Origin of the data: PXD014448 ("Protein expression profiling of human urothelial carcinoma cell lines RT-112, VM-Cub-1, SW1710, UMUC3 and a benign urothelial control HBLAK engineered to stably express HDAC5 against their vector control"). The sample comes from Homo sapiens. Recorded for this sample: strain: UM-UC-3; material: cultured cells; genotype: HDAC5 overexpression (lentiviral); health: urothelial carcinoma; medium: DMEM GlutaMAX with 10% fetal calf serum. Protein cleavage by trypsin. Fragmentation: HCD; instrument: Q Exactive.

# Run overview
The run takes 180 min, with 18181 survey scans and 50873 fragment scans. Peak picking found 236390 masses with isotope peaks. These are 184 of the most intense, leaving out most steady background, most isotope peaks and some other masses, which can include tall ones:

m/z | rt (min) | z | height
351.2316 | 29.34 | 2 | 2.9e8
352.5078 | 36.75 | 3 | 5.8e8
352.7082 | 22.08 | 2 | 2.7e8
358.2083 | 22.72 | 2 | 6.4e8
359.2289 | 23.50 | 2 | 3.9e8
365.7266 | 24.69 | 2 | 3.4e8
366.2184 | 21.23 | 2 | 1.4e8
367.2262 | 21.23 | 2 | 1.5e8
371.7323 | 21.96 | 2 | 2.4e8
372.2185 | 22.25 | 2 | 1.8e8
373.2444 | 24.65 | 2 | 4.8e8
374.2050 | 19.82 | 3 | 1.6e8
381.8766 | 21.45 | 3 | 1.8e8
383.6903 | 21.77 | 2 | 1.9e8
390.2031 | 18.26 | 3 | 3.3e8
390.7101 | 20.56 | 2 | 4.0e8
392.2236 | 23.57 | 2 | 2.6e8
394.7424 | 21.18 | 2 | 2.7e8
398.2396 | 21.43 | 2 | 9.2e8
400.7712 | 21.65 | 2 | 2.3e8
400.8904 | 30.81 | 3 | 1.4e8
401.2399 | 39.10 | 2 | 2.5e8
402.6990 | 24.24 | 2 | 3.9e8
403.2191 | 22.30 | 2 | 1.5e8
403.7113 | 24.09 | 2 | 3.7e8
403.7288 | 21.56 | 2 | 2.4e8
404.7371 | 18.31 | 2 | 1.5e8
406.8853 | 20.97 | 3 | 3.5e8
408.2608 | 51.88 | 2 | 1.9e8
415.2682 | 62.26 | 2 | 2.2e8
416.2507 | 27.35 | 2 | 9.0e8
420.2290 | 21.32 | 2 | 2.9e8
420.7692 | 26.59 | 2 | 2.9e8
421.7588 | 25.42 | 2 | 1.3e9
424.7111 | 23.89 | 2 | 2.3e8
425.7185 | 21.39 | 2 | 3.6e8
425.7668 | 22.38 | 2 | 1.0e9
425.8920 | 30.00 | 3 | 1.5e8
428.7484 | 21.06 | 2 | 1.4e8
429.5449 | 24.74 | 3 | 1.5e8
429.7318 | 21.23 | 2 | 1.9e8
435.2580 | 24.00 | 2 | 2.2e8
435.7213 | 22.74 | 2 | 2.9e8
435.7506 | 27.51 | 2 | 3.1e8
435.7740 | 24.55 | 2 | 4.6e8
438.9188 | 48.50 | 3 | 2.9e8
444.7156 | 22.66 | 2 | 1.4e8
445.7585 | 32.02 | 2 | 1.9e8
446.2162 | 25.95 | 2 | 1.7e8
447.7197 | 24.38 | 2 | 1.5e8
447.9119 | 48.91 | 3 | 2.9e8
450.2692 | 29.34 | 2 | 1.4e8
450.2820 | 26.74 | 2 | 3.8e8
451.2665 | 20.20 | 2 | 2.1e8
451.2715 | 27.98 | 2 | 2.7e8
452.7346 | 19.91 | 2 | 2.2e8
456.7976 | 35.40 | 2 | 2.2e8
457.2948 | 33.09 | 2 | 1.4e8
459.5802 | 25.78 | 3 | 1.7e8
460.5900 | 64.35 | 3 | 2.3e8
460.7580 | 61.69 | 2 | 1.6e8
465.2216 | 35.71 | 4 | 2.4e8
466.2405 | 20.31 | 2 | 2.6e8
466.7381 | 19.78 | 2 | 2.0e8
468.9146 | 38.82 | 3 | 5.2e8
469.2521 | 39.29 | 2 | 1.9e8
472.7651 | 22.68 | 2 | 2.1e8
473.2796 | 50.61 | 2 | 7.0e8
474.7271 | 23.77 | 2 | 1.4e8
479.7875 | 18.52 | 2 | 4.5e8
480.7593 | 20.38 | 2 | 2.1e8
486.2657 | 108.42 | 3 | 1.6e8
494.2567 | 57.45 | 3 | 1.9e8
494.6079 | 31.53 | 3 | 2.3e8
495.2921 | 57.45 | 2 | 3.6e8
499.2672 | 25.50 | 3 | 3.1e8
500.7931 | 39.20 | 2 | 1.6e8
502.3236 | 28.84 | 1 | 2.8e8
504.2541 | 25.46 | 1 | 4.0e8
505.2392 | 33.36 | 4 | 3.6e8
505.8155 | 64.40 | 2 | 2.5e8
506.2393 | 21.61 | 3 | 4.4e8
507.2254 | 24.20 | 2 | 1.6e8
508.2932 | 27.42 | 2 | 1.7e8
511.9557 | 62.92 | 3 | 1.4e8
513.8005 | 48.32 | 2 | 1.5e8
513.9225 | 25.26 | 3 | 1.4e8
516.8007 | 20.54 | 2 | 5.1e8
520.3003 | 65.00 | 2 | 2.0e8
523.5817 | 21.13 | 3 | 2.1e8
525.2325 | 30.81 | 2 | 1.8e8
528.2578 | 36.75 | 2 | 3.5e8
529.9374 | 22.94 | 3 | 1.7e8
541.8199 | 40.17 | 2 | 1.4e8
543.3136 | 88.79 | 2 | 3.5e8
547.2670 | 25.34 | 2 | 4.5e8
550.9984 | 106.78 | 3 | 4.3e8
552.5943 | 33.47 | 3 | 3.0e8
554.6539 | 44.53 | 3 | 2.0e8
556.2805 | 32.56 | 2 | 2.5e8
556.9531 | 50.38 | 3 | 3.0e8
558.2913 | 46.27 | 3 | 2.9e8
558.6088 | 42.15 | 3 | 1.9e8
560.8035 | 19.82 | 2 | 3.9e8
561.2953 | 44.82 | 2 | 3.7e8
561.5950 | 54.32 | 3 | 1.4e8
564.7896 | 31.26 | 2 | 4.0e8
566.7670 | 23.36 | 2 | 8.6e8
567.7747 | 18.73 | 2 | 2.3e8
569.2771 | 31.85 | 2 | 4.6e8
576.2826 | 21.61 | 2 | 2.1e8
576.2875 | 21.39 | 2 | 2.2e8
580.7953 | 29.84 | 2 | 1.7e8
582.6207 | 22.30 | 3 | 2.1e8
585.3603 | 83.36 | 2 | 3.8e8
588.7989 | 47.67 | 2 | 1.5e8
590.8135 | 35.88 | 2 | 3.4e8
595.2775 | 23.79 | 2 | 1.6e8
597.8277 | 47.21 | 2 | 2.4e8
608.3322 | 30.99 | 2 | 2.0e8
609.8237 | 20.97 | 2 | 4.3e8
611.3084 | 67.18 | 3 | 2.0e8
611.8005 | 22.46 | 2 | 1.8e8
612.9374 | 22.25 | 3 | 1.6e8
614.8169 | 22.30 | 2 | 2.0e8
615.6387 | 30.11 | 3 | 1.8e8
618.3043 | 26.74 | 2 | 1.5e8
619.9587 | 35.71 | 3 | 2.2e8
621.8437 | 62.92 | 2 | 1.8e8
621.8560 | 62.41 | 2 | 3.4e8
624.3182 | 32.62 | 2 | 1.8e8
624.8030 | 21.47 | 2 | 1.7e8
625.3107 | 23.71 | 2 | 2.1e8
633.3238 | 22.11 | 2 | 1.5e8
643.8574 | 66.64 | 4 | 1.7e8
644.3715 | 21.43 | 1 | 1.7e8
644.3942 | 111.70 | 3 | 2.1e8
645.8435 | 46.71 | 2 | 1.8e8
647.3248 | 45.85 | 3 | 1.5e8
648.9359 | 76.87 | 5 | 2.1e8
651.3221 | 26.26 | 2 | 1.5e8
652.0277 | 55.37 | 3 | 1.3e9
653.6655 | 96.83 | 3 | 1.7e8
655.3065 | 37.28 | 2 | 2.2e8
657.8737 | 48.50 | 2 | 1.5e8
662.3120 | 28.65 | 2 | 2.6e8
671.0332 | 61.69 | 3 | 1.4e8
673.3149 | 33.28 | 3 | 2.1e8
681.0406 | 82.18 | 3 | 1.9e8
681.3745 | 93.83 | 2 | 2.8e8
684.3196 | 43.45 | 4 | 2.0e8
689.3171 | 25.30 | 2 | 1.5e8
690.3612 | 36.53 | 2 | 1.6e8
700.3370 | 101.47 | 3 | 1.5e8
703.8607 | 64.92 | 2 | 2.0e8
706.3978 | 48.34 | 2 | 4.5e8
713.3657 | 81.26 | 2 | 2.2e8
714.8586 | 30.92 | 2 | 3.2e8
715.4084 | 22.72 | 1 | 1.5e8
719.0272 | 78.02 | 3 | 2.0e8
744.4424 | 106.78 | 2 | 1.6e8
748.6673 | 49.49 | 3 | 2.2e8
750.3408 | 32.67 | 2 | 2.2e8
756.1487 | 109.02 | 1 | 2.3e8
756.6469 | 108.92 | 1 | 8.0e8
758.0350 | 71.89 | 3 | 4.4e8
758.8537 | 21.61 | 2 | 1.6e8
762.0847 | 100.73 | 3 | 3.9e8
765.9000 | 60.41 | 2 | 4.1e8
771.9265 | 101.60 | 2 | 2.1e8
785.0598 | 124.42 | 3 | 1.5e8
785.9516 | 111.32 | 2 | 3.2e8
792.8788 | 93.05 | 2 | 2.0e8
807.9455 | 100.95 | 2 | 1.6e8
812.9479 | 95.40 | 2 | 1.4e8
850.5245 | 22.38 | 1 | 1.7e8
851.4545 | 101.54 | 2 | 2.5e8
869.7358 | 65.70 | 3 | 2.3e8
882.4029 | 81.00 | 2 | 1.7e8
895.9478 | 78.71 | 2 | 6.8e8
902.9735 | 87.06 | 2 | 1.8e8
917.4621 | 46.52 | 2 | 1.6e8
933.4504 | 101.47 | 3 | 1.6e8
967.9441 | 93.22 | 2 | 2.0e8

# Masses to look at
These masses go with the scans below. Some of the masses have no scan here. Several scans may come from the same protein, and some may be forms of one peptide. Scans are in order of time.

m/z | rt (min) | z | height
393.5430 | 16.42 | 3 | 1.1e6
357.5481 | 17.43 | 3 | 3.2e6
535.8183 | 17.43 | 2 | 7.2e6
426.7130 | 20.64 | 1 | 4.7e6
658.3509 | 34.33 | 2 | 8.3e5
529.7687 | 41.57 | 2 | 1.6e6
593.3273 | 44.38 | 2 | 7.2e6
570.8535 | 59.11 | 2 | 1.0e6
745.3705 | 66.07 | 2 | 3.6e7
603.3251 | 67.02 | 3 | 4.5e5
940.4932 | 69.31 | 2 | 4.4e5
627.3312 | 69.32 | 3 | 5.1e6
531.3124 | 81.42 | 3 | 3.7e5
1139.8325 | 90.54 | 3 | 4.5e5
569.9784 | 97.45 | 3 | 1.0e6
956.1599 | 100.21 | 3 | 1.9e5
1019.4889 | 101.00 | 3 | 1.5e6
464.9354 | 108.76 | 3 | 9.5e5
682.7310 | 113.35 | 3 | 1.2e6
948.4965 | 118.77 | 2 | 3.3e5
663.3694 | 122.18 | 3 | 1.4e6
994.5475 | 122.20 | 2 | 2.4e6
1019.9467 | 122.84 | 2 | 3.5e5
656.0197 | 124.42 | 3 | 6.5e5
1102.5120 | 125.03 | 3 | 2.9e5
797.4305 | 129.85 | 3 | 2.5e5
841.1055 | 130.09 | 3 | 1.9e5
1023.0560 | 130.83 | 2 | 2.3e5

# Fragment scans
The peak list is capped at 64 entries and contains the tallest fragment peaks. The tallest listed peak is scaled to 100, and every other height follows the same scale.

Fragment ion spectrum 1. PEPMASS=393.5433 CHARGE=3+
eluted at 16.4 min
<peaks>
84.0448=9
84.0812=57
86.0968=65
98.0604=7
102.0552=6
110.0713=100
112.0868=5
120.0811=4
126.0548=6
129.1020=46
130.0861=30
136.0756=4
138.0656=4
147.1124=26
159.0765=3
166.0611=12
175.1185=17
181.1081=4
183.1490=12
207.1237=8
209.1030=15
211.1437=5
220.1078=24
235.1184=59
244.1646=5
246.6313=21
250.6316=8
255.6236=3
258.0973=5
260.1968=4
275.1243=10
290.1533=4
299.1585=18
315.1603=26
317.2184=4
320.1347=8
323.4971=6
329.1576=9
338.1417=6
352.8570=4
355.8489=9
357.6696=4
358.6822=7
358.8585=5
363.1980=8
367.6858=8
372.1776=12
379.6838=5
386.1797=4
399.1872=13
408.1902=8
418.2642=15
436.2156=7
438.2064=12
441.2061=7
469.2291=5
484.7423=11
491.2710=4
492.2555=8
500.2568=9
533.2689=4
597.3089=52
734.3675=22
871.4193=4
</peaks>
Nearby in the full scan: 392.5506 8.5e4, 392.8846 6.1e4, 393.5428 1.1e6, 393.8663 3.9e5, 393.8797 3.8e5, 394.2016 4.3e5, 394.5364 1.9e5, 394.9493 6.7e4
Assignment: IPPHHPHTSR (0.99)
Marked peaks: H immonium = 110.07 | L/I immonium = 86.10 | y_5 = 597.31 | y_6 = 734.37 | y_5^2 = 299.16 | y_1 = 175.12 | a_2 = 183.15 | int(PHH) = 372.18 | y_8^2 = 484.74 | y_9^3 = 355.85 | y_4 = 500.26 | y_6^2 = 367.69 | y_3 = 363.20 | y_4^2 = 250.63 | y_7^2 = 436.22 | y_6-H2O^2 = 358.68 | y_8^3 = 323.50 | b_2 = 211.14 | int(PPHH) = 469.23 | R-NH3 immonium = 112.09 | y_9^2 = 533.27 | y_5-H2O^2 = 290.15 | y_7 = 871.42

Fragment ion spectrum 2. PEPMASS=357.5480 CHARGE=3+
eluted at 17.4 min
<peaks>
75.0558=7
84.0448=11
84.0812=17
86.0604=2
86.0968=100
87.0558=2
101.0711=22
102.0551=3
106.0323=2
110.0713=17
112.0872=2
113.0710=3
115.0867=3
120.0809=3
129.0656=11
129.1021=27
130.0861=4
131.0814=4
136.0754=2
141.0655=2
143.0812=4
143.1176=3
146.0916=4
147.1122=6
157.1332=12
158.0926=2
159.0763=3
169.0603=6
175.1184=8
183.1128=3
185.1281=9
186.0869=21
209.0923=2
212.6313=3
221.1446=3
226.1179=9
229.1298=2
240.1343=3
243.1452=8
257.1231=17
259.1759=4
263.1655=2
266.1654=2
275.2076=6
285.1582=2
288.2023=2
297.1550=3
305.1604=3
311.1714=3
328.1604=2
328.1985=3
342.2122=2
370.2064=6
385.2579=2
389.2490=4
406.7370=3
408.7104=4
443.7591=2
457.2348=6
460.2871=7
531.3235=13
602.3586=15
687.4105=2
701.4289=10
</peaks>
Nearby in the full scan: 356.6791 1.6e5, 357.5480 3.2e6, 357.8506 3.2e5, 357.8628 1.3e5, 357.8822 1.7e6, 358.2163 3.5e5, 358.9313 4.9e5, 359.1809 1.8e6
Assignment: IAGQVAAANKK (0.99)
Marked peaks: L/I immonium = 86.10 | y_1-H2O = 129.10 | Q immonium = 101.07 | int(GQ) = 186.09 | K-NH3 immonium = 84.08 | int(AGQ) = 257.12 | y_6 = 602.36 | y_5 = 531.32 | a_2 = 157.13 | int(AG) = 129.07 | Q-NH3 immonium = 84.04 | y_7 = 701.43 | b_2 = 185.13 | int(NK) = 243.15 | y_4 = 460.29 | y_1 = 147.11 | b_4 = 370.21 | y_2 = 275.21 | y_3 = 389.25 | int(AA) = 143.08 | y_1-NH3 = 130.09 | int(AA-CO) = 115.09 | y_8-NH3^2 = 406.74 | int(AAAN) = 328.16 | int(GQ-CO) = 158.09 | y_5^2 = 266.17 | N immonium = 87.06 | y_9^2 = 443.76 | a_4 = 342.21

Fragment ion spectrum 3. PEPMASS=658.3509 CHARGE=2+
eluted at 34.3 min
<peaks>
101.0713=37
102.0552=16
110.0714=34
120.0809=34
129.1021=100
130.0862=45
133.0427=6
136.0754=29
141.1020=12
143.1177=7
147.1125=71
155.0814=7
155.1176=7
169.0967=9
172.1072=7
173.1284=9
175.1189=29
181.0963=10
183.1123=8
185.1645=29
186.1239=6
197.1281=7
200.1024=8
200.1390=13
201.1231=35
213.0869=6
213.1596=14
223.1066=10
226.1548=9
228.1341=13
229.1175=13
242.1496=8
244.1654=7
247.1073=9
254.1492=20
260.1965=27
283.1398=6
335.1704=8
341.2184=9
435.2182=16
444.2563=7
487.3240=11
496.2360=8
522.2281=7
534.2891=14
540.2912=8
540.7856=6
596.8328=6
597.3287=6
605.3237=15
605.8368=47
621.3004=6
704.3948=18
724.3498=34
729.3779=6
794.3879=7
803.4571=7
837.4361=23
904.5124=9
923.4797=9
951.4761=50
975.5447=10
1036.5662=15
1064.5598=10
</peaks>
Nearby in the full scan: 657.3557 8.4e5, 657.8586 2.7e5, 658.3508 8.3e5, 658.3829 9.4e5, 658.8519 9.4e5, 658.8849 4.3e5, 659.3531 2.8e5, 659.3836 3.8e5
Assignment: KDLGAPEGIGSGSK (0.60) / anything else (0.40)
Marked peaks: y_1-H2O = 129.10 | y_1 = 147.11 | y_1-NH3 = 130.09 | y_5 = 435.22 | E immonium = 102.06 | y_7 = 605.32

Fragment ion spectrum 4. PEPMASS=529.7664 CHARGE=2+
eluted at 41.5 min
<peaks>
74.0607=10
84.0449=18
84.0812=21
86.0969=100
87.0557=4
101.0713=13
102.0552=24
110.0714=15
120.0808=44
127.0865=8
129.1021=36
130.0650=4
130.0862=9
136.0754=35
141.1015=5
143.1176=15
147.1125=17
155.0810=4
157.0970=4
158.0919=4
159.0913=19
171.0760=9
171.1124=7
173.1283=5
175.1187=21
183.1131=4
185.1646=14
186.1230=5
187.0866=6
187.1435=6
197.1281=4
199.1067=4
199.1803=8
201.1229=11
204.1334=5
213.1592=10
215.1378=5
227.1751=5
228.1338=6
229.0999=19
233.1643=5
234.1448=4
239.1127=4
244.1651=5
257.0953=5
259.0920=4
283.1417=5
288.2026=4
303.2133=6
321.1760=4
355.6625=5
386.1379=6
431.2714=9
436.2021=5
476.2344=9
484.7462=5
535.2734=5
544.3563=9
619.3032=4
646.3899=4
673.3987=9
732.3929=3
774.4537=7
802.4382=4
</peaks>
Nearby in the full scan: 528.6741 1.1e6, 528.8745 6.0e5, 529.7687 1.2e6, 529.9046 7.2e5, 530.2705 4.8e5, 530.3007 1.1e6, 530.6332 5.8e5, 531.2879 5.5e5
Assignment: C(pyrocam)LEELQKR (0.75) / anything else (0.25)
Marked peaks: L/I immonium = 86.10 | E immonium = 102.06 | K-NH3 immonium = 84.08 | y_1 = 175.12 | a_2 = 229.10 | E-H2O immonium = 84.04 | Q immonium = 101.07 | y_4 = 544.36 | y_3 = 431.27 | y_5 = 673.40 | b_3 = 386.14 | y_2 = 303.21 | b_2 = 257.10 | y_6 = 802.44 | y_1-NH3 = 158.09

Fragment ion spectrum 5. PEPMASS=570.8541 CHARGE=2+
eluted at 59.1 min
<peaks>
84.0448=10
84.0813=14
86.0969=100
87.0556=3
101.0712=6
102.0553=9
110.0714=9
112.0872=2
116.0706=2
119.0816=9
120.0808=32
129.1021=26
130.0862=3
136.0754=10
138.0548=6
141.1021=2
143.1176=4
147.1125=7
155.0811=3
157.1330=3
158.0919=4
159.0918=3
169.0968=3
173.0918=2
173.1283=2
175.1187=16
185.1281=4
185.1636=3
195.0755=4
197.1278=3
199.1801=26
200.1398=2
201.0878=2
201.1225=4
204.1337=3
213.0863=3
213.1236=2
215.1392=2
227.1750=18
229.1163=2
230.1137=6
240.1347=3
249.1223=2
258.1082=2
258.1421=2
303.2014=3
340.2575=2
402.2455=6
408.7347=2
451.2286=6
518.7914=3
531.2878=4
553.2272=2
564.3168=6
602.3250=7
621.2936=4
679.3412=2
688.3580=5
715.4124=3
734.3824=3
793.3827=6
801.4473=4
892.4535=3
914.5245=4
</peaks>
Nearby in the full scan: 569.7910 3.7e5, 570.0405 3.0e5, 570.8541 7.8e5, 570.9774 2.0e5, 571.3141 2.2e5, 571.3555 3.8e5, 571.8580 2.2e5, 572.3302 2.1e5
Assignment: ILLLGEAQVGK (0.99)
Marked peaks: L/I immonium = 86.10 | y_1-H2O = 129.10 | a_2 = 199.18 | b_2 = 227.18 | K-NH3 immonium = 84.08 | E-H2O immonium = 84.04 | E immonium = 102.06 | y_1 = 147.11 | Q immonium = 101.07 | y_7 = 688.36 | y_9 = 914.52 | y_8 = 801.45 | y_1-NH3 = 130.09 | y_2 = 204.13 | y_3 = 303.20 | b_3 = 340.26 | int(GEA) = 258.11

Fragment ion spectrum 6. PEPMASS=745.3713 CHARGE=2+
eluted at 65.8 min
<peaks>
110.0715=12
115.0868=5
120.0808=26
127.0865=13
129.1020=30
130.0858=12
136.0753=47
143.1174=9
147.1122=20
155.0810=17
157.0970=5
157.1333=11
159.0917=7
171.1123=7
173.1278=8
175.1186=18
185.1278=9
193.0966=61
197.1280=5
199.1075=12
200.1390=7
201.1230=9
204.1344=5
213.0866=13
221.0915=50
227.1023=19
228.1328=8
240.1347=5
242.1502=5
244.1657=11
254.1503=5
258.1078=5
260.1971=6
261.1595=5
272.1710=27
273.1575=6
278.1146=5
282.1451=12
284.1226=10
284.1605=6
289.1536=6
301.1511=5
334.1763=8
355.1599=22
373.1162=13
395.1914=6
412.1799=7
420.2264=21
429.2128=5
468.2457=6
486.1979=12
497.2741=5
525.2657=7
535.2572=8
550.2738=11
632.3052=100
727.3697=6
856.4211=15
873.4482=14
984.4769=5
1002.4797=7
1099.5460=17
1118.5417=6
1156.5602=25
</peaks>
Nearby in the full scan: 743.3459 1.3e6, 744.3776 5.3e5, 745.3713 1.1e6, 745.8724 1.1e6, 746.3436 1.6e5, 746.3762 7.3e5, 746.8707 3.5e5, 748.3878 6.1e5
Assignment: GYLGPEQLPDC(cam)LK (0.99)
Marked peaks: y_5 = 632.31 | a_2 = 193.10 | b_2 = 221.09 | Y immonium = 136.08 | y_1-H2O = 129.10 | y_10 = 1156.56 | int(PEQ) = 355.16 | y_3 = 420.23 | y_1 = 147.11 | int(PE) = 227.10 | int(GP) = 155.08 | y_9 = 1099.55 | y_7-NH3 = 856.42 | y_7 = 873.45 | int(PD) = 213.09 | int(PDC(cam)) = 373.12 | int(GP-CO) = 127.09 | int(PE-CO) = 199.11 | y_1-NH3 = 130.09 | int(LPDC(cam)) = 486.20 | y_9^2 = 550.27 | int(GPE) = 284.12 | int(LG-CO) = 143.12 | b_3 = 334.18 | y_4 = 535.26 | int(LG) = 171.11 | y_8 = 1002.48 | int(GPEQ) = 412.18 | y_6-H2O = 727.37 | int(PEQL) = 468.25 | y_2 = 260.20 | y_8-H2O = 984.48 | int(QL) = 242.15 | int(EQ) = 258.11

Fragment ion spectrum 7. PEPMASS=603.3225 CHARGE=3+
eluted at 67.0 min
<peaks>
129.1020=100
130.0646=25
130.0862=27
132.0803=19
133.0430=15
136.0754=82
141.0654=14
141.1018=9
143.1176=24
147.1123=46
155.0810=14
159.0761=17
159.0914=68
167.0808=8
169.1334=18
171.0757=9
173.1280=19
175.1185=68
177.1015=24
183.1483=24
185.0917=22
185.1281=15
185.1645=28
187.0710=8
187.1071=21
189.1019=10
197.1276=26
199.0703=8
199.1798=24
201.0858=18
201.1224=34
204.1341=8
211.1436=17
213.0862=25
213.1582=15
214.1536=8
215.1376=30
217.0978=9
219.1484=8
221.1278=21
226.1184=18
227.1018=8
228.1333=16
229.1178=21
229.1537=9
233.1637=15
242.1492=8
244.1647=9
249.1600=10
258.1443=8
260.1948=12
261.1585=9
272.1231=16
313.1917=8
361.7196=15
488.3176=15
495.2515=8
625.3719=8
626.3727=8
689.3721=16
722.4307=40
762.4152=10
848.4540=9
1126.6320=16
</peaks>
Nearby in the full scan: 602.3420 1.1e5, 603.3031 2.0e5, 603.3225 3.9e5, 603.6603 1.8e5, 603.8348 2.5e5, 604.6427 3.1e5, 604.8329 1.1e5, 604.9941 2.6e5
Assignment: WASSLHGSLFPHLSLR (0.90)
Marked peaks: W immonium = 159.09 | y_1 = 175.12 | y_6 = 722.43 | y_10 = 1126.63 | y_4 = 488.32 | y_6^2 = 361.72 | y_5^2 = 313.19 | y_5 = 625.37

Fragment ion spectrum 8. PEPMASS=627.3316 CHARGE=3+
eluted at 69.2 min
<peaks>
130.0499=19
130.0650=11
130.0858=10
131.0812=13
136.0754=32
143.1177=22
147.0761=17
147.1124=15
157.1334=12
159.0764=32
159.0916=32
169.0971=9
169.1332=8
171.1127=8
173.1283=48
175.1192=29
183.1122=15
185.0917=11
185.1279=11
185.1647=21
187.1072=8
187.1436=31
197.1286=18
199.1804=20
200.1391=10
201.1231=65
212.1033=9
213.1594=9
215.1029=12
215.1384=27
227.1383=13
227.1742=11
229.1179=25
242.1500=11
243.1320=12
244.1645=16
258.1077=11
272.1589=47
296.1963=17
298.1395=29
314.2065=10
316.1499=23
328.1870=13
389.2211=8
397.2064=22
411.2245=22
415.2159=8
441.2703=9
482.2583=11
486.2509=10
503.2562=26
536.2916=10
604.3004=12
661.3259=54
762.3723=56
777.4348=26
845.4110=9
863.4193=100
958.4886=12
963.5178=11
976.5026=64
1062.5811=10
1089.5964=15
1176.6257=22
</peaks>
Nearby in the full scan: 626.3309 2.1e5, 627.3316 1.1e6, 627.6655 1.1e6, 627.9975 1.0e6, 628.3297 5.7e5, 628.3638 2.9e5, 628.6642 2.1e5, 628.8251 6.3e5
Assignment: TRREM(ox)QSVVQLIM(ox)TR (0.90)
Marked peaks: b_4^2 = 272.16 | y_1 = 175.12 | y_6 = 777.43 | y_4 = 536.29 | y_9 = 1062.58 | y_3^2 = 212.10 | y_6^2 = 389.22

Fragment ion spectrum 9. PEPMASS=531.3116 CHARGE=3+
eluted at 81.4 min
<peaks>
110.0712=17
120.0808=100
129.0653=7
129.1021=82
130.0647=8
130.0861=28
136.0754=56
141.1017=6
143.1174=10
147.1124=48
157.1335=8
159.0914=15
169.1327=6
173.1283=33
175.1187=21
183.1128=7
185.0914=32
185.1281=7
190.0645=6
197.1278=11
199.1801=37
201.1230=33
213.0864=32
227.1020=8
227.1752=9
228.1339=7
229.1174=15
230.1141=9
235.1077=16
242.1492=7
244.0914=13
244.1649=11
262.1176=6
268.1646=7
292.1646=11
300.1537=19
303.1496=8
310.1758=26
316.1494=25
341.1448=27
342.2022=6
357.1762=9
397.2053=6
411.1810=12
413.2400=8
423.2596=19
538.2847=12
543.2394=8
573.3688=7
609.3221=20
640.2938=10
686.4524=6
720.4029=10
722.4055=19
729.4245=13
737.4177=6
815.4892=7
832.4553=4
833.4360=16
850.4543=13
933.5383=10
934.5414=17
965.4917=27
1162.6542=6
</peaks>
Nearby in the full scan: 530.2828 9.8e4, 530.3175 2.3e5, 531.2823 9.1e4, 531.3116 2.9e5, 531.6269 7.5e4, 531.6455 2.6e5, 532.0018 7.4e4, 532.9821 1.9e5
Assignment: AKDLLALFNSFKPK (0.60) / anything else (0.40)
Marked peaks: F immonium = 120.08 | y_1-H2O = 129.10 | y_1 = 147.11 | y_1-NH3 = 130.09 | y_7-NH3 = 850.45 | y_2 = 244.16 | y_6 = 720.40 | b_2-NH3 = 183.11

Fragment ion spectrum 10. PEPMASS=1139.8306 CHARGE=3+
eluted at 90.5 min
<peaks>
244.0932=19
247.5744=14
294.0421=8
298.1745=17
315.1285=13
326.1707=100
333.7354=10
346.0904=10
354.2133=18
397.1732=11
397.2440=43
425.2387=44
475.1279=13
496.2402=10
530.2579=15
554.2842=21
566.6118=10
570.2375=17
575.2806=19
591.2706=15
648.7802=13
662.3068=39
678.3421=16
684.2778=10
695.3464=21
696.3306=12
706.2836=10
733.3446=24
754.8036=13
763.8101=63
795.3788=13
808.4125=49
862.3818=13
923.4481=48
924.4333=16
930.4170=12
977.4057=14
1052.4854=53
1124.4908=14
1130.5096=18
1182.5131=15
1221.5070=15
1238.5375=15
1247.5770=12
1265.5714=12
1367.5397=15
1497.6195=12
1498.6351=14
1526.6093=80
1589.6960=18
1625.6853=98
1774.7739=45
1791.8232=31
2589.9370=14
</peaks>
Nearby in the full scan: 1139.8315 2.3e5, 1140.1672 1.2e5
Assignment: APK(cm)PEDIDEEDDDVPDLVENFDEASKNEAN (0.35) / anything else (0.65)
Marked peaks: int(PDL) = 326.17 | y_16-NH3 = 1774.77 | int(VPDL) = 425.24 | y_6 = 662.31 | y_16 = 1791.82 | y_7 = 733.34 | int(PDLVE) = 554.28 | y_5 = 575.28 | int(PEDID) = 570.24 | b_8 = 924.43 | b_10 = 1182.51 | y_11 = 1238.54 | y_11-NH3 = 1221.51 | y_10 = 1124.49 | y_9 = 977.41 | y_3-H2O = 315.13 | y_8 = 862.38 | int(EDDD) = 475.13 | b_6 = 696.33 | int(DDD) = 346.09 | y_12^2 = 684.28

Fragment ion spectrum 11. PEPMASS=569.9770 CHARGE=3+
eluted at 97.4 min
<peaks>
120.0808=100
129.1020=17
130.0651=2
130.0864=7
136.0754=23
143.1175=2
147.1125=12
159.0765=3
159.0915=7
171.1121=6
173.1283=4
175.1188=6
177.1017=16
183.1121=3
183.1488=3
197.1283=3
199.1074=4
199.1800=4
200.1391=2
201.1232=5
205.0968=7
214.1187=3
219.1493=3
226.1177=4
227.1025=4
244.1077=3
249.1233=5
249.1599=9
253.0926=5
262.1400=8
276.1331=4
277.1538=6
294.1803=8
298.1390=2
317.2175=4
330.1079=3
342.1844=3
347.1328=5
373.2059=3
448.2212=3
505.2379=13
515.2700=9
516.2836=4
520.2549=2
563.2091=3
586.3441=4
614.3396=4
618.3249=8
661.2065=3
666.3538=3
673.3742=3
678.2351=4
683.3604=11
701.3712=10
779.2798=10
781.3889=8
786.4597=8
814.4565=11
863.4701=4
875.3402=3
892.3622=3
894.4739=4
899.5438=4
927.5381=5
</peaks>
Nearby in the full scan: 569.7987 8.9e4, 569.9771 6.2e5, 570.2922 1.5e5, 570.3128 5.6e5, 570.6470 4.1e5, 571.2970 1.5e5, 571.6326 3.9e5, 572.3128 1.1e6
Assignment: (cam)-RPFGVSLLYIGWDK (0.65) / anything else (0.35)
Marked peaks: F immonium = 120.08 | Y immonium = 136.08 | y_1-H2O = 129.10 | int(FG-CO) = 177.10 | y_4 = 505.24 | y_1 = 147.11 | b_6-H2O = 683.36 | b_7 = 814.46 | b_6 = 701.37 | b_4 = 515.27 | int(LY-CO) = 249.16 | y_5 = 618.32 | a_7 = 786.46 | y_6 = 781.39 | y_2 = 262.14 | y_1-NH3 = 130.09 | int(FG) = 205.10 | W immonium = 159.09 | int(LY) = 277.15 | int(IG) = 171.11 | b_8 = 927.54 | int(SL) = 201.12 | a_5 = 586.34 | y_7 = 894.47 | b_5 = 614.34 | a_8 = 899.54 | int(SL-CO) = 173.13 | y_3 = 448.22 | a_6 = 673.37 | int(SL-H2O) = 183.11 | b_6-H2O^2 = 342.18 | int(GW) = 244.11 | int(IG-CO) = 143.12 | int(YIGW) = 520.25

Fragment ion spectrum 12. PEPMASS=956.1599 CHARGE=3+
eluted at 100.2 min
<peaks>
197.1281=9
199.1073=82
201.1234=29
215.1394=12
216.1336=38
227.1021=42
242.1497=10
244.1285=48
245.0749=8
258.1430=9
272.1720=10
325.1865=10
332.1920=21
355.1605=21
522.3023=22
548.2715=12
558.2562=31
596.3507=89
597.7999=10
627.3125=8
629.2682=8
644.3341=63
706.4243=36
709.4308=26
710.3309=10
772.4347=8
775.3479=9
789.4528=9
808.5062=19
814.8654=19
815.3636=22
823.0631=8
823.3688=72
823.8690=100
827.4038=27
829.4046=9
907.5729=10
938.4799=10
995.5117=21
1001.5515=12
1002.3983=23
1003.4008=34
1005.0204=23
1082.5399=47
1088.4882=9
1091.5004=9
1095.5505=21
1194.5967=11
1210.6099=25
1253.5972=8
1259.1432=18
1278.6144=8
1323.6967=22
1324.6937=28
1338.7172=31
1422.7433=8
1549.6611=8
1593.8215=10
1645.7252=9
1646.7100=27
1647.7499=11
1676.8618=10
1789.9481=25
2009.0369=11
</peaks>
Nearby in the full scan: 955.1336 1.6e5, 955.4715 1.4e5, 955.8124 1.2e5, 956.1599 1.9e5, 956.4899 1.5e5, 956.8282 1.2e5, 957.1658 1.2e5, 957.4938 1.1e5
Assignment: GYLGPEQLPDC(cam)LK(cam)GC(cam)DVVVIPAGVPR (0.30) / GYLGPEQLPD(cam)C(cam)LKGC(cam)DVVVIPAGVPR (0.05) / anything else (0.65)
The fragments leave the site open.
Marked peaks, taking the likeliest candidate: y_6 = 596.35 | y_13 = 1338.72 | y_7 = 709.43 | y_18^2 = 1005.02 | y_24^2 = 1323.70 | y_8 = 808.51 | y_18 = 2009.04 | y_9 = 907.57 | y_2 = 272.17

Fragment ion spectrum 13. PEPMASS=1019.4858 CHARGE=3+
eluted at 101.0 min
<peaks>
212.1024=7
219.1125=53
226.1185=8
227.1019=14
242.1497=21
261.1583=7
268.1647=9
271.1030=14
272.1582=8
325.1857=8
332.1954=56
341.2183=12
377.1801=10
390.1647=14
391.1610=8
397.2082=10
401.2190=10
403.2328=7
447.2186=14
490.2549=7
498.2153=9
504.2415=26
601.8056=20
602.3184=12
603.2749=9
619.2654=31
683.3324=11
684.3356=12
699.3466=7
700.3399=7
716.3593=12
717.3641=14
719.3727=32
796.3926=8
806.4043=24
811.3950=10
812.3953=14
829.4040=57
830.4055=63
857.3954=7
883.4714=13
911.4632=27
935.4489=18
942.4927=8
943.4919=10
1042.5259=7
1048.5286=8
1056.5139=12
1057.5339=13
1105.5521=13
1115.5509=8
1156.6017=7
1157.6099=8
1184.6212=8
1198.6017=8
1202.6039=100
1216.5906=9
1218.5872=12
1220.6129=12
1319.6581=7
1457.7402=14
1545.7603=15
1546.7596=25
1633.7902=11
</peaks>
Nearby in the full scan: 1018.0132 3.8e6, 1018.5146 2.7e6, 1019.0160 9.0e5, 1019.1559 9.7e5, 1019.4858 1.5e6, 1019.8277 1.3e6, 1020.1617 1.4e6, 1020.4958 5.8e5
Assignment: QTLSDERGSTKDLGGYGTSGIPEASEAAGAK selected as M+3 (0.50) / LFDSIADLQFEDNQDVSAHRAVGMYSK (0.15) / anything else (0.35)
More than one sequence is compatible with the scan.
Marked peaks, taking the likeliest candidate: b_7 = 830.41 | b_15 M+1 = 1546.76 | b_15 = 1545.76 | b_7-H2O = 812.40 | b_13^2 = 716.36 | b_3-H2O = 325.19 | b_2-H2O = 212.10

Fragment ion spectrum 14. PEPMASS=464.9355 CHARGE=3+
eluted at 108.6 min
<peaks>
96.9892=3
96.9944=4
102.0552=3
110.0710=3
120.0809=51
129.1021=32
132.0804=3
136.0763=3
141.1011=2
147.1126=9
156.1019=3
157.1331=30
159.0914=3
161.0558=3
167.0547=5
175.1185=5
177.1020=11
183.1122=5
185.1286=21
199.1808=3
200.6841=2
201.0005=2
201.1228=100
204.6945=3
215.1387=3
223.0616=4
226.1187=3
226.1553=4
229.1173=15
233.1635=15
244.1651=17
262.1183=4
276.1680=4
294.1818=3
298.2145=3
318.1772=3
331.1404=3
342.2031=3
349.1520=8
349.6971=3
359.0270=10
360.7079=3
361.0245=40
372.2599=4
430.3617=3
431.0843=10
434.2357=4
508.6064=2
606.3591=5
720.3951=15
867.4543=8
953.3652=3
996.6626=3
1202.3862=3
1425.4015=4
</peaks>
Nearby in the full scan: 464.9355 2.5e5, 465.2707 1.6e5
Assignment: DLLALFNSFKPK (0.99)
Marked peaks: a_2 = 201.12 | F immonium = 120.08 | y_1-H2O = 129.10 | int(LA-CO) = 157.13 | int(LA) = 185.13 | y_2 = 244.17 | b_2 = 229.12 | y_6 = 720.40 | y_1 = 147.11 | int(FNS) = 349.15 | y_5 = 606.36 | int(FK) = 276.17 | y_3 = 372.26 | y_7^2 = 434.24 | int(FN) = 262.12 | y_2-H2O = 226.16 | int(FNS-H2O) = 331.14 | int(LLA) = 298.21 | b_3 = 342.20 | y_6^2 = 360.71

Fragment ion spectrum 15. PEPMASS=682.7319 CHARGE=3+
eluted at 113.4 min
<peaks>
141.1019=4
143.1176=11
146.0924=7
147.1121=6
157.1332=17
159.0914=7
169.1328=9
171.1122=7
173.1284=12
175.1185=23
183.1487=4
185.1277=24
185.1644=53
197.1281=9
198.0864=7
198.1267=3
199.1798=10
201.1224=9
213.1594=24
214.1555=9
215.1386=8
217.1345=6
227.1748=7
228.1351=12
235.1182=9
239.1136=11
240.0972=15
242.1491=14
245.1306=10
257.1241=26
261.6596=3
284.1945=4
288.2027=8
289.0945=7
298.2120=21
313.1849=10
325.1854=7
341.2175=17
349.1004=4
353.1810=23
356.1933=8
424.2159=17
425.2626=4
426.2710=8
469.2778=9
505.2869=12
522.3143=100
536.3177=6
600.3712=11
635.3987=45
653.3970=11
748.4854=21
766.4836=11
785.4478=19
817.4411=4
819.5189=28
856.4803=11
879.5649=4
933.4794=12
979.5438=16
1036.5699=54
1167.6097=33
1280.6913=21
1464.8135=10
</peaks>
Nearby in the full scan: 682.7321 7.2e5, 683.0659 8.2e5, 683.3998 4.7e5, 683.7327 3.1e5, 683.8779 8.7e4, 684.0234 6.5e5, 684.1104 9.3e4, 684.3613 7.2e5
Assignment: IVQQIAILMGC(cam)AILPHLR (0.99)
Marked peaks: y_4 = 522.31 | y_9 = 1036.57 | a_2 = 185.16 | y_5 = 635.40 | y_10 = 1167.61 | y_7 = 819.52 | int(QQ) = 257.12 | int(IA) = 185.13 | b_2 = 213.16 | y_1 = 175.12 | y_11 = 1280.69 | y_6 = 748.49 | int(IAI) = 298.21 | int(IA-CO) = 157.13 | b_3 = 341.22 | y_8 = 979.54 | int(QI) = 242.15 | y_4-NH3 = 505.29 | int(VQ) = 228.14 | b_6 = 653.40 | b_7 = 766.48 | int(QIA) = 313.18 | int(LM) = 245.13 | int(IL-CO) = 199.18 | y_13 = 1464.81 | int(QI-CO) = 214.16 | b_4 = 469.28 | int(PH) = 235.12 | int(QIAI) = 426.27 | y_2 = 288.20 | int(VQQ) = 356.19 | int(IL) = 227.17 | int(GC(cam)A) = 289.09 | int(LM-CO) = 217.13 | int(MGC(cam)) = 349.10 | b_8 = 879.56 | y_3 = 425.26 | y_4^2 = 261.66

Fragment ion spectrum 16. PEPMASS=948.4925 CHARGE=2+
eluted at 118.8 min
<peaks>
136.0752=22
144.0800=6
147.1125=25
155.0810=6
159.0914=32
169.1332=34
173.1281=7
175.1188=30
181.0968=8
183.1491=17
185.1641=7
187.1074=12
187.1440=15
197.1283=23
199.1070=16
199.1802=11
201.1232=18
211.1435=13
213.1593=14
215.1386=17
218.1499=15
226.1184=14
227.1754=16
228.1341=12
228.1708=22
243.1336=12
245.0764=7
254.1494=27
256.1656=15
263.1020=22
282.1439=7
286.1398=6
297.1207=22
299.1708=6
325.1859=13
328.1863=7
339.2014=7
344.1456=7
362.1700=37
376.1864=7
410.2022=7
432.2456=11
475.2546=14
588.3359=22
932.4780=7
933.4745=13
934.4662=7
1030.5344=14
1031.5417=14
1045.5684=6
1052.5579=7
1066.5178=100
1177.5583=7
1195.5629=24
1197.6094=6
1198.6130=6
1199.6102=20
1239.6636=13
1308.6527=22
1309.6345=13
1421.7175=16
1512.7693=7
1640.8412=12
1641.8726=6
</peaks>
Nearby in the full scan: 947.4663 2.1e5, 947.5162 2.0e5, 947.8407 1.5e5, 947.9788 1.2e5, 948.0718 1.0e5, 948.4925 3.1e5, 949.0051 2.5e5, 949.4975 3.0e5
Assignment: FDVILLEPPLEEYYR (0.99)
Marked peaks: y_8 = 1066.52 | b_3 = 362.17 | y_1 = 175.12 | y_9 = 1195.56 | b_2 = 263.10 | y_10 = 1308.65 | Y immonium = 136.08 | b_5 = 588.34 | y_11 = 1421.72 | b_4 = 475.25 | int(DVI) = 328.19 | y_9-H2O = 1177.56

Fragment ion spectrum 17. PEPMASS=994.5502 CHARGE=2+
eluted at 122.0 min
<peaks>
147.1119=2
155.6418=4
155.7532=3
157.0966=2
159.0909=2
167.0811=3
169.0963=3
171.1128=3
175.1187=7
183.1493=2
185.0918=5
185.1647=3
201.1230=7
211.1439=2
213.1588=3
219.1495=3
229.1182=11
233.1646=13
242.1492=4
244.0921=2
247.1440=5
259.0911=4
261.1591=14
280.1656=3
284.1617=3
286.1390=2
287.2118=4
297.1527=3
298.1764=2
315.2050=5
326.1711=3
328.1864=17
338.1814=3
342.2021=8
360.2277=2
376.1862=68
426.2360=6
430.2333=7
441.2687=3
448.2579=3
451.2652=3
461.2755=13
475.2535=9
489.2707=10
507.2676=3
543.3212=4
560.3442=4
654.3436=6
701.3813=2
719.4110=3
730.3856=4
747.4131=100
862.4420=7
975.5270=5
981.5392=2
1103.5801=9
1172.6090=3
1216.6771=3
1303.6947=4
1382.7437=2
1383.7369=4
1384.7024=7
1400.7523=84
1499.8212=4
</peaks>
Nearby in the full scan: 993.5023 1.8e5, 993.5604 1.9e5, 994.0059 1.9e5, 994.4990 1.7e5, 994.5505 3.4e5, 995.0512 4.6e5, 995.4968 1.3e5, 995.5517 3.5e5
Assignment: FLDLVPSLQLDPAQIYR (0.99)
Marked peaks: y_6 = 747.41 | y_12 = 1400.75 | b_3 = 376.19 | int(DLV) = 328.19 | b_2 = 261.16 | a_4 = 461.28 | a_2 = 233.16 | int(LD) = 229.12 | b_4 = 489.27 | y_9 = 1103.58 | int(LDL) = 342.20 | int(SL) = 201.12 | y_1 = 175.12 | y_7 = 862.44 | int(PSLQLD) = 654.34 | int(PSLQ) = 426.24 | y_8 = 975.53 | int(PS) = 185.09 | y_11 = 1303.69 | y_13 = 1499.82 | y_12-NH3 = 1383.74 | y_6-NH3 = 730.39 | int(LQ) = 242.15 | int(LV-CO) = 185.16 | int(PSL-H2O) = 280.17 | int(PAQ) = 297.15 | int(LDP) = 326.17 | y_2 = 338.18 | int(LDLV) = 441.27 | int(PS-H2O) = 167.08 | int(LV) = 213.16 | y_10 = 1216.68 | int(VPS) = 284.16 | int(PA) = 169.10 | y_3 = 451.27 | int(PSL) = 298.18 | y_12-H2O = 1382.74 | int(PS-CO) = 157.10

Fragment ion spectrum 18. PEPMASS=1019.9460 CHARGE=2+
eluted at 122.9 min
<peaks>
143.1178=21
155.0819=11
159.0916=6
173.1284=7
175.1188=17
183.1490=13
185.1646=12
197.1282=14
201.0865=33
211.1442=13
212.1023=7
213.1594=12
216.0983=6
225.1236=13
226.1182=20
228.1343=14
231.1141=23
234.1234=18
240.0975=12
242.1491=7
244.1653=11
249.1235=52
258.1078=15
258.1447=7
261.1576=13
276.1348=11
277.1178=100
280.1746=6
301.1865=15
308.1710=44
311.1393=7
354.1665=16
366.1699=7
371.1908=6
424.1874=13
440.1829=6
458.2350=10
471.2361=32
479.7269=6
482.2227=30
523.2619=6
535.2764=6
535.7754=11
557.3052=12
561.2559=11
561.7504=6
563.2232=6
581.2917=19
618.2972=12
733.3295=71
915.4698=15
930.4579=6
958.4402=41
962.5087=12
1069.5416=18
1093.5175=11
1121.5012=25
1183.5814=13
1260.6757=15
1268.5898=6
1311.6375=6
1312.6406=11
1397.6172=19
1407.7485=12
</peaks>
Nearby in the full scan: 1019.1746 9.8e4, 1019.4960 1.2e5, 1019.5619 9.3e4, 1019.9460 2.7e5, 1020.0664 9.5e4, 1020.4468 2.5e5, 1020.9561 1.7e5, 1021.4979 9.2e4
Assignment: (cam)-IHYFDPQYFEFEFEA (0.75) / anything else (0.25)
Marked peaks: b_5 = 733.33 | b_2 = 308.17 | b_7 = 958.44 | y_2-H2O = 201.09 | b_3 = 471.24 | b_8 = 1121.50 | a_1 = 143.12 | b_10 = 1397.62 | int(FEF) = 424.19 | b_4 = 618.30 | b_8^2 = 561.26 | y_3 = 366.17 | b_9 = 1268.59 | a_2 = 280.17 | b_7^2 = 479.73 | int(HYFD) = 563.22 | int(YFE) = 440.18

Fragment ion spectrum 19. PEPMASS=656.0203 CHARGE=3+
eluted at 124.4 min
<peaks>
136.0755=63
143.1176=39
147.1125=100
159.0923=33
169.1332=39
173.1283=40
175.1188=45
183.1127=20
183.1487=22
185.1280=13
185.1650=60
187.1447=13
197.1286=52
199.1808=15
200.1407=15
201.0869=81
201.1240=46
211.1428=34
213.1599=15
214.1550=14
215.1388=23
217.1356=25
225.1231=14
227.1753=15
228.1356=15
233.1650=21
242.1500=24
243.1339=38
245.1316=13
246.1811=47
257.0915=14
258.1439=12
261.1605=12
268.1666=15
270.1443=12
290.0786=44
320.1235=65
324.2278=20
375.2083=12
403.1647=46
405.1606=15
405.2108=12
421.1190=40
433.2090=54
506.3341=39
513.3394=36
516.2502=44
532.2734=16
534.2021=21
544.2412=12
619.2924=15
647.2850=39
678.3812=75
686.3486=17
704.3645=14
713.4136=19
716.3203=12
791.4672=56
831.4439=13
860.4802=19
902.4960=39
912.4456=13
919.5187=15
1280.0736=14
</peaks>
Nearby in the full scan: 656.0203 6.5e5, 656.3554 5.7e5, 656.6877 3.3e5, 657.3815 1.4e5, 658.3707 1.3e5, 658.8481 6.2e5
Assignment: IMC(cam)EILSSLQIGDFLVK (0.99)
Marked peaks: y_1 = 147.11 | y_6 = 678.38 | int(GDF) = 320.12 | y_7 = 791.47 | int(IGDF) = 433.21 | y_2 = 246.18 | int(C(cam)EI) = 403.16 | int(C(cam)EIL) = 516.25 | int(MC(cam)E) = 421.12 | b_5 = 647.29 | y_8-NH3 = 902.50 | y_4 = 506.33 | a_2 = 217.14 | b_4 = 534.20 | a_5 = 619.29 | y_8 = 919.52 | b_3 = 405.16 | b_2 = 245.13

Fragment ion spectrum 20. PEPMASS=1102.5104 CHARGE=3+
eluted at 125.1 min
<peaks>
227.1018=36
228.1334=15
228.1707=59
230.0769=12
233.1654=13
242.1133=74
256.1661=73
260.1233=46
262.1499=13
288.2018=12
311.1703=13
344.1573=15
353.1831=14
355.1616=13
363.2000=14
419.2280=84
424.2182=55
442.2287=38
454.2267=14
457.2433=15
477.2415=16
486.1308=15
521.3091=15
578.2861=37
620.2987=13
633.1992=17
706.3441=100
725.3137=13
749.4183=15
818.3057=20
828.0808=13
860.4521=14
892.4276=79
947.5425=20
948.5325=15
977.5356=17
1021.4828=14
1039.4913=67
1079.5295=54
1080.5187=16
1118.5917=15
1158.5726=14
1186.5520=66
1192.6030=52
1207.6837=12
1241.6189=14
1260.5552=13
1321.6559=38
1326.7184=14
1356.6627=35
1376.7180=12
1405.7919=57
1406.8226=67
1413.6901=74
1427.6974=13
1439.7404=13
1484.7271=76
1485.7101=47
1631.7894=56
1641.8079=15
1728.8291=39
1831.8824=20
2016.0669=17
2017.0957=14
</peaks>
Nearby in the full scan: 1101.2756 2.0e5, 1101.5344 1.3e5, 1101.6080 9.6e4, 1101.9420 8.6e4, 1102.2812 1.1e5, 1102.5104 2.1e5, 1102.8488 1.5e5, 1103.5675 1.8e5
Assignment: GASQIYAGYTC(cam)SFAVSEVGGLFFWGATNTSR selected as M+1 (0.99)
Marked peaks: y_7 = 706.34 | y_8 = 892.43 | y_13 = 1413.69 | y_9 = 1039.49 | y_10 = 1186.55 | y_16 = 1728.83 | y_5 = 578.29 | y_12 = 1356.66 | y_4 = 477.24 | b_4 = 344.16 | b_5 = 457.24 | int(GGL) = 228.13 | y_15 = 1641.81 | y_3 = 363.20 | y_9-H2O = 1021.48 | b_6 = 620.30 | y_2 = 262.15

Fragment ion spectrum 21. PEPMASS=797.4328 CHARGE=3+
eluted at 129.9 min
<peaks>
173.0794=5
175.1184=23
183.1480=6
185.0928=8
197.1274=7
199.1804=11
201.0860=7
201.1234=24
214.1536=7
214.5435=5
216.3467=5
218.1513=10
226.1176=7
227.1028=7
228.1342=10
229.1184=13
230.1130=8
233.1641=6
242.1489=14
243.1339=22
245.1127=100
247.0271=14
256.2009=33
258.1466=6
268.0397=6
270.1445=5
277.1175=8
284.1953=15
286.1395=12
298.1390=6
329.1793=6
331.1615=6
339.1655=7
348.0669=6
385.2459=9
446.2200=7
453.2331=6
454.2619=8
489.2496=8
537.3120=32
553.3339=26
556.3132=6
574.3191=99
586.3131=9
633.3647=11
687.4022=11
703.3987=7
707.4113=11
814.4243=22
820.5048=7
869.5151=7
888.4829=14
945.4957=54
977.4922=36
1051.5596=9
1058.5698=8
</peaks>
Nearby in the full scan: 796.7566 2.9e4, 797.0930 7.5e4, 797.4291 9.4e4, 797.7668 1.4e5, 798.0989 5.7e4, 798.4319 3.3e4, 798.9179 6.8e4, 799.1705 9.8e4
Assignment: (cam)-ILTSVDQYLELIGNSLPGTTAK (0.40) / anything else (0.60)
Marked peaks: y_6 = 574.32 | y_10 = 945.50 | b_8 = 977.49 | a_2 = 256.20 | b_5-H2O = 553.33 | y_2-NH3 = 201.12 | int(LE) = 243.13 | b_7 = 814.42 | b_2 = 284.20 | y_9 = 888.48 | y_7 = 687.40 | y_14^2 = 707.41 | y_2 = 218.15 | b_3 = 385.25 | b_4-H2O = 454.26 | y_11 = 1058.57 | y_6-H2O = 556.31 | int(GTTA) = 331.16

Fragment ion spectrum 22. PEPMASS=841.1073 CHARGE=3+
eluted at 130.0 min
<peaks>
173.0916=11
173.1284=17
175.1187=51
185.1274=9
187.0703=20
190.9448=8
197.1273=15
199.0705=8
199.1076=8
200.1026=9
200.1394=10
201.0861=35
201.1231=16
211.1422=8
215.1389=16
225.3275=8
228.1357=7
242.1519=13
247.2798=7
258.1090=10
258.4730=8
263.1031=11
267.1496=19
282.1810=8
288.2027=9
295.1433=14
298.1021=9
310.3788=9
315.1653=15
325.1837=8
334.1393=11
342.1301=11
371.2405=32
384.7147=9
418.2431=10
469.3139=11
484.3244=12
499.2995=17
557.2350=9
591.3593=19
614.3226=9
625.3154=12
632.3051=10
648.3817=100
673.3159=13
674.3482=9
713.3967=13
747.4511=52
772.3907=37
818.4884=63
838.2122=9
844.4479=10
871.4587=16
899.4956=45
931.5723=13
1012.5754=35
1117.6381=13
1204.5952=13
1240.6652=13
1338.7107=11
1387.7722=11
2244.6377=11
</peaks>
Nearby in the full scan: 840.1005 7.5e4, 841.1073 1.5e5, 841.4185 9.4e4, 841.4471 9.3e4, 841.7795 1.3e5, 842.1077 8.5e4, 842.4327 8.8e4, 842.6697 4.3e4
Assignment: LPEDFAVVFGEAEGELAVGGVFLR (0.99)
Marked peaks: y_6 = 648.38 | y_8 = 818.49 | y_7 = 747.45 | y_1 = 175.12 | b_7 = 772.39 | y_5 = 591.36 | b_8 = 871.46 | y_9 = 931.57 | b_11 = 1204.60 | b_6 = 673.32 | y_11 = 1117.64 | int(PED) = 342.13 | int(DFA) = 334.14 | int(GEA) = 258.11 | y_3-NH3 = 418.24 | y_2 = 288.20 | b_2 = 211.14 | int(AVG) = 228.14

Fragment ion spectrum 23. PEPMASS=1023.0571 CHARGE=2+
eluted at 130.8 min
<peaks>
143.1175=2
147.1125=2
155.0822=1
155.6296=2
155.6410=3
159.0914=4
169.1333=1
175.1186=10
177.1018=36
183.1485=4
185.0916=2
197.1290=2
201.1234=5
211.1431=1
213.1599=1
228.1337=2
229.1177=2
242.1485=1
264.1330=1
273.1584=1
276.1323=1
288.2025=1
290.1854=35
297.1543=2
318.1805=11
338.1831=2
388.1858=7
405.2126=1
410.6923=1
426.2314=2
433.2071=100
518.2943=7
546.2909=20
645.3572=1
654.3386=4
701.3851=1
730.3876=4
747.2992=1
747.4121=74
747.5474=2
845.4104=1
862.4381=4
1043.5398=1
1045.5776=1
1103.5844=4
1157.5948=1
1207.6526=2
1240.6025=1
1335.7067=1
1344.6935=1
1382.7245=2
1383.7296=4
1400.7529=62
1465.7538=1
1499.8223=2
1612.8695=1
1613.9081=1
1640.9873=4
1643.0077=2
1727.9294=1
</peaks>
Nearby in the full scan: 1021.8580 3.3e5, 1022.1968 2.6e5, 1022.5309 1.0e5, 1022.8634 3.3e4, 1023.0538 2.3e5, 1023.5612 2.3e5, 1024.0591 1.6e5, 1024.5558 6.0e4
Relative to scan 17, this peptide measures about 57.01 Da heavier. Recurring here: scan 17's y_1, y_2, y_6, y_7, y_9, y_12 and y_13. Shifted by that mass: that scan's b_2 to 318.18, b_3 to 433.21, b_4 to 546.29.
Assignment: (cam)-FLDLVPSLQLDPAQIYR (0.75) / anything else (0.25)
Marked peaks: b_3 = 433.21 | y_6 = 747.41 | y_12 = 1400.75 | a_1 = 177.10 | a_2 = 290.19 | b_4 = 546.29 | b_2 = 318.18 | y_1 = 175.12 | a_4 = 518.29 | int(SL) = 201.12 | y_7 = 862.44 | y_6-NH3 = 730.39 | y_9 = 1103.58 | y_12-NH3 = 1383.73 | int(LD) = 229.12 | int(PSLQ) = 426.23 | y_2 = 338.18 | y_13 = 1499.82 | y_12-H2O = 1382.72 | int(PAQ) = 297.15 | int(VP) = 197.13 | int(PS) = 185.09 | b_5 = 645.36 | int(LV) = 213.16 | y_15 = 1727.93 | a_3 = 405.21 | int(LQ) = 242.15 | int(VP-CO) = 169.13 | y_7-NH3 = 845.41

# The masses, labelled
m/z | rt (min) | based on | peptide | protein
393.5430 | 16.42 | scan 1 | IPPHHPHTSR | PSMF1
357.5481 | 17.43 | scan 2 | IAGQVAAANKK | RPS19
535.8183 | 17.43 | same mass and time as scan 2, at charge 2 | IAGQVAAANKK | RPS19
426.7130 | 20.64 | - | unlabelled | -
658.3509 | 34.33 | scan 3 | KDLGAPEGIGSGSK (uncertain) | IGFN1, if the peptide is right
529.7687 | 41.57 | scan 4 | C(pyrocam)LEELQKR (uncertain) | PSMB2, if the peptide is right
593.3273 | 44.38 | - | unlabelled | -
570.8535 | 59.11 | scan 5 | ILLLGEAQVGK | RHOT2
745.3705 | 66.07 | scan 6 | GYLGPEQLPDC(cam)LK | MDH2
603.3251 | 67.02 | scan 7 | WASSLHGSLFPHLSLR | AAAS
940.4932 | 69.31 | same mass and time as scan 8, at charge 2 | TRREM(ox)QSVVQLIM(ox)TR | ESF1
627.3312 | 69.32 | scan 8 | TRREM(ox)QSVVQLIM(ox)TR | ESF1
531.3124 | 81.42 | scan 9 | AKDLLALFNSFKPK (uncertain) | ESF1, if the peptide is right
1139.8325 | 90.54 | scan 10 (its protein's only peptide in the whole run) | APK(cm)PEDIDEEDDDVPDLVENFDEASKNEAN (only a guess) | BTF3L4, if the peptide is right (rests on one peptide)
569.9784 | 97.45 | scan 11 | (cam)-RPFGVSLLYIGWDK (uncertain) | PSMA4, if the peptide is right
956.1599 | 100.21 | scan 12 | GYLGPEQLPDC(cam)LK(cam)GC(cam)DVVVIPAGVPR (only a guess) | MDH2, if the peptide is right
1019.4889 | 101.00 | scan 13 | QTLSDERGSTKDLGGYGTSGIPEASEAAGAK selected as M+3 (only a guess) | IGFN1, if the peptide is right
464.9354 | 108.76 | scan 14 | DLLALFNSFKPK | ESF1
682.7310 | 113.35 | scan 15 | IVQQIAILMGC(cam)AILPHLR | SF3B1
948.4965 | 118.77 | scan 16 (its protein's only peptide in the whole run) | FDVILLEPPLEEYYR | METTL14 (rests on one peptide)
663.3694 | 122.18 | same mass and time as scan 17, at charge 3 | FLDLVPSLQLDPAQIYR | APOBEC3B (or a close relative)
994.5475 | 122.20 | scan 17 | FLDLVPSLQLDPAQIYR | APOBEC3B (or a close relative)
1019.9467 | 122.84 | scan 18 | (cam)-IHYFDPQYFEFEFEA (uncertain) | EIF3I, if the peptide is right
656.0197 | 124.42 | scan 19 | IMC(cam)EILSSLQIGDFLVK | HARS1
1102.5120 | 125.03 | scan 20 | GASQIYAGYTC(cam)SFAVSEVGGLFFWGATNTSR selected as M+1 | RCC2
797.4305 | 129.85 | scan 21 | (cam)-ILTSVDQYLELIGNSLPGTTAK (only a guess) | NIBAN2, if the peptide is right
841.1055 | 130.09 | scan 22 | LPEDFAVVFGEAEGELAVGGVFLR | DNAJC13
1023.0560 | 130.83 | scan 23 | (cam)-FLDLVPSLQLDPAQIYR (uncertain) | APOBEC3B (or a close relative), if the peptide is right

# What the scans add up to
- Scans 8 and 14: 2 peptides of ESF1 homolog (ESF1, Q9H501). These scans cover residues 206-220 and 364-375 of its 851 residues. Scan 9 may belong here too.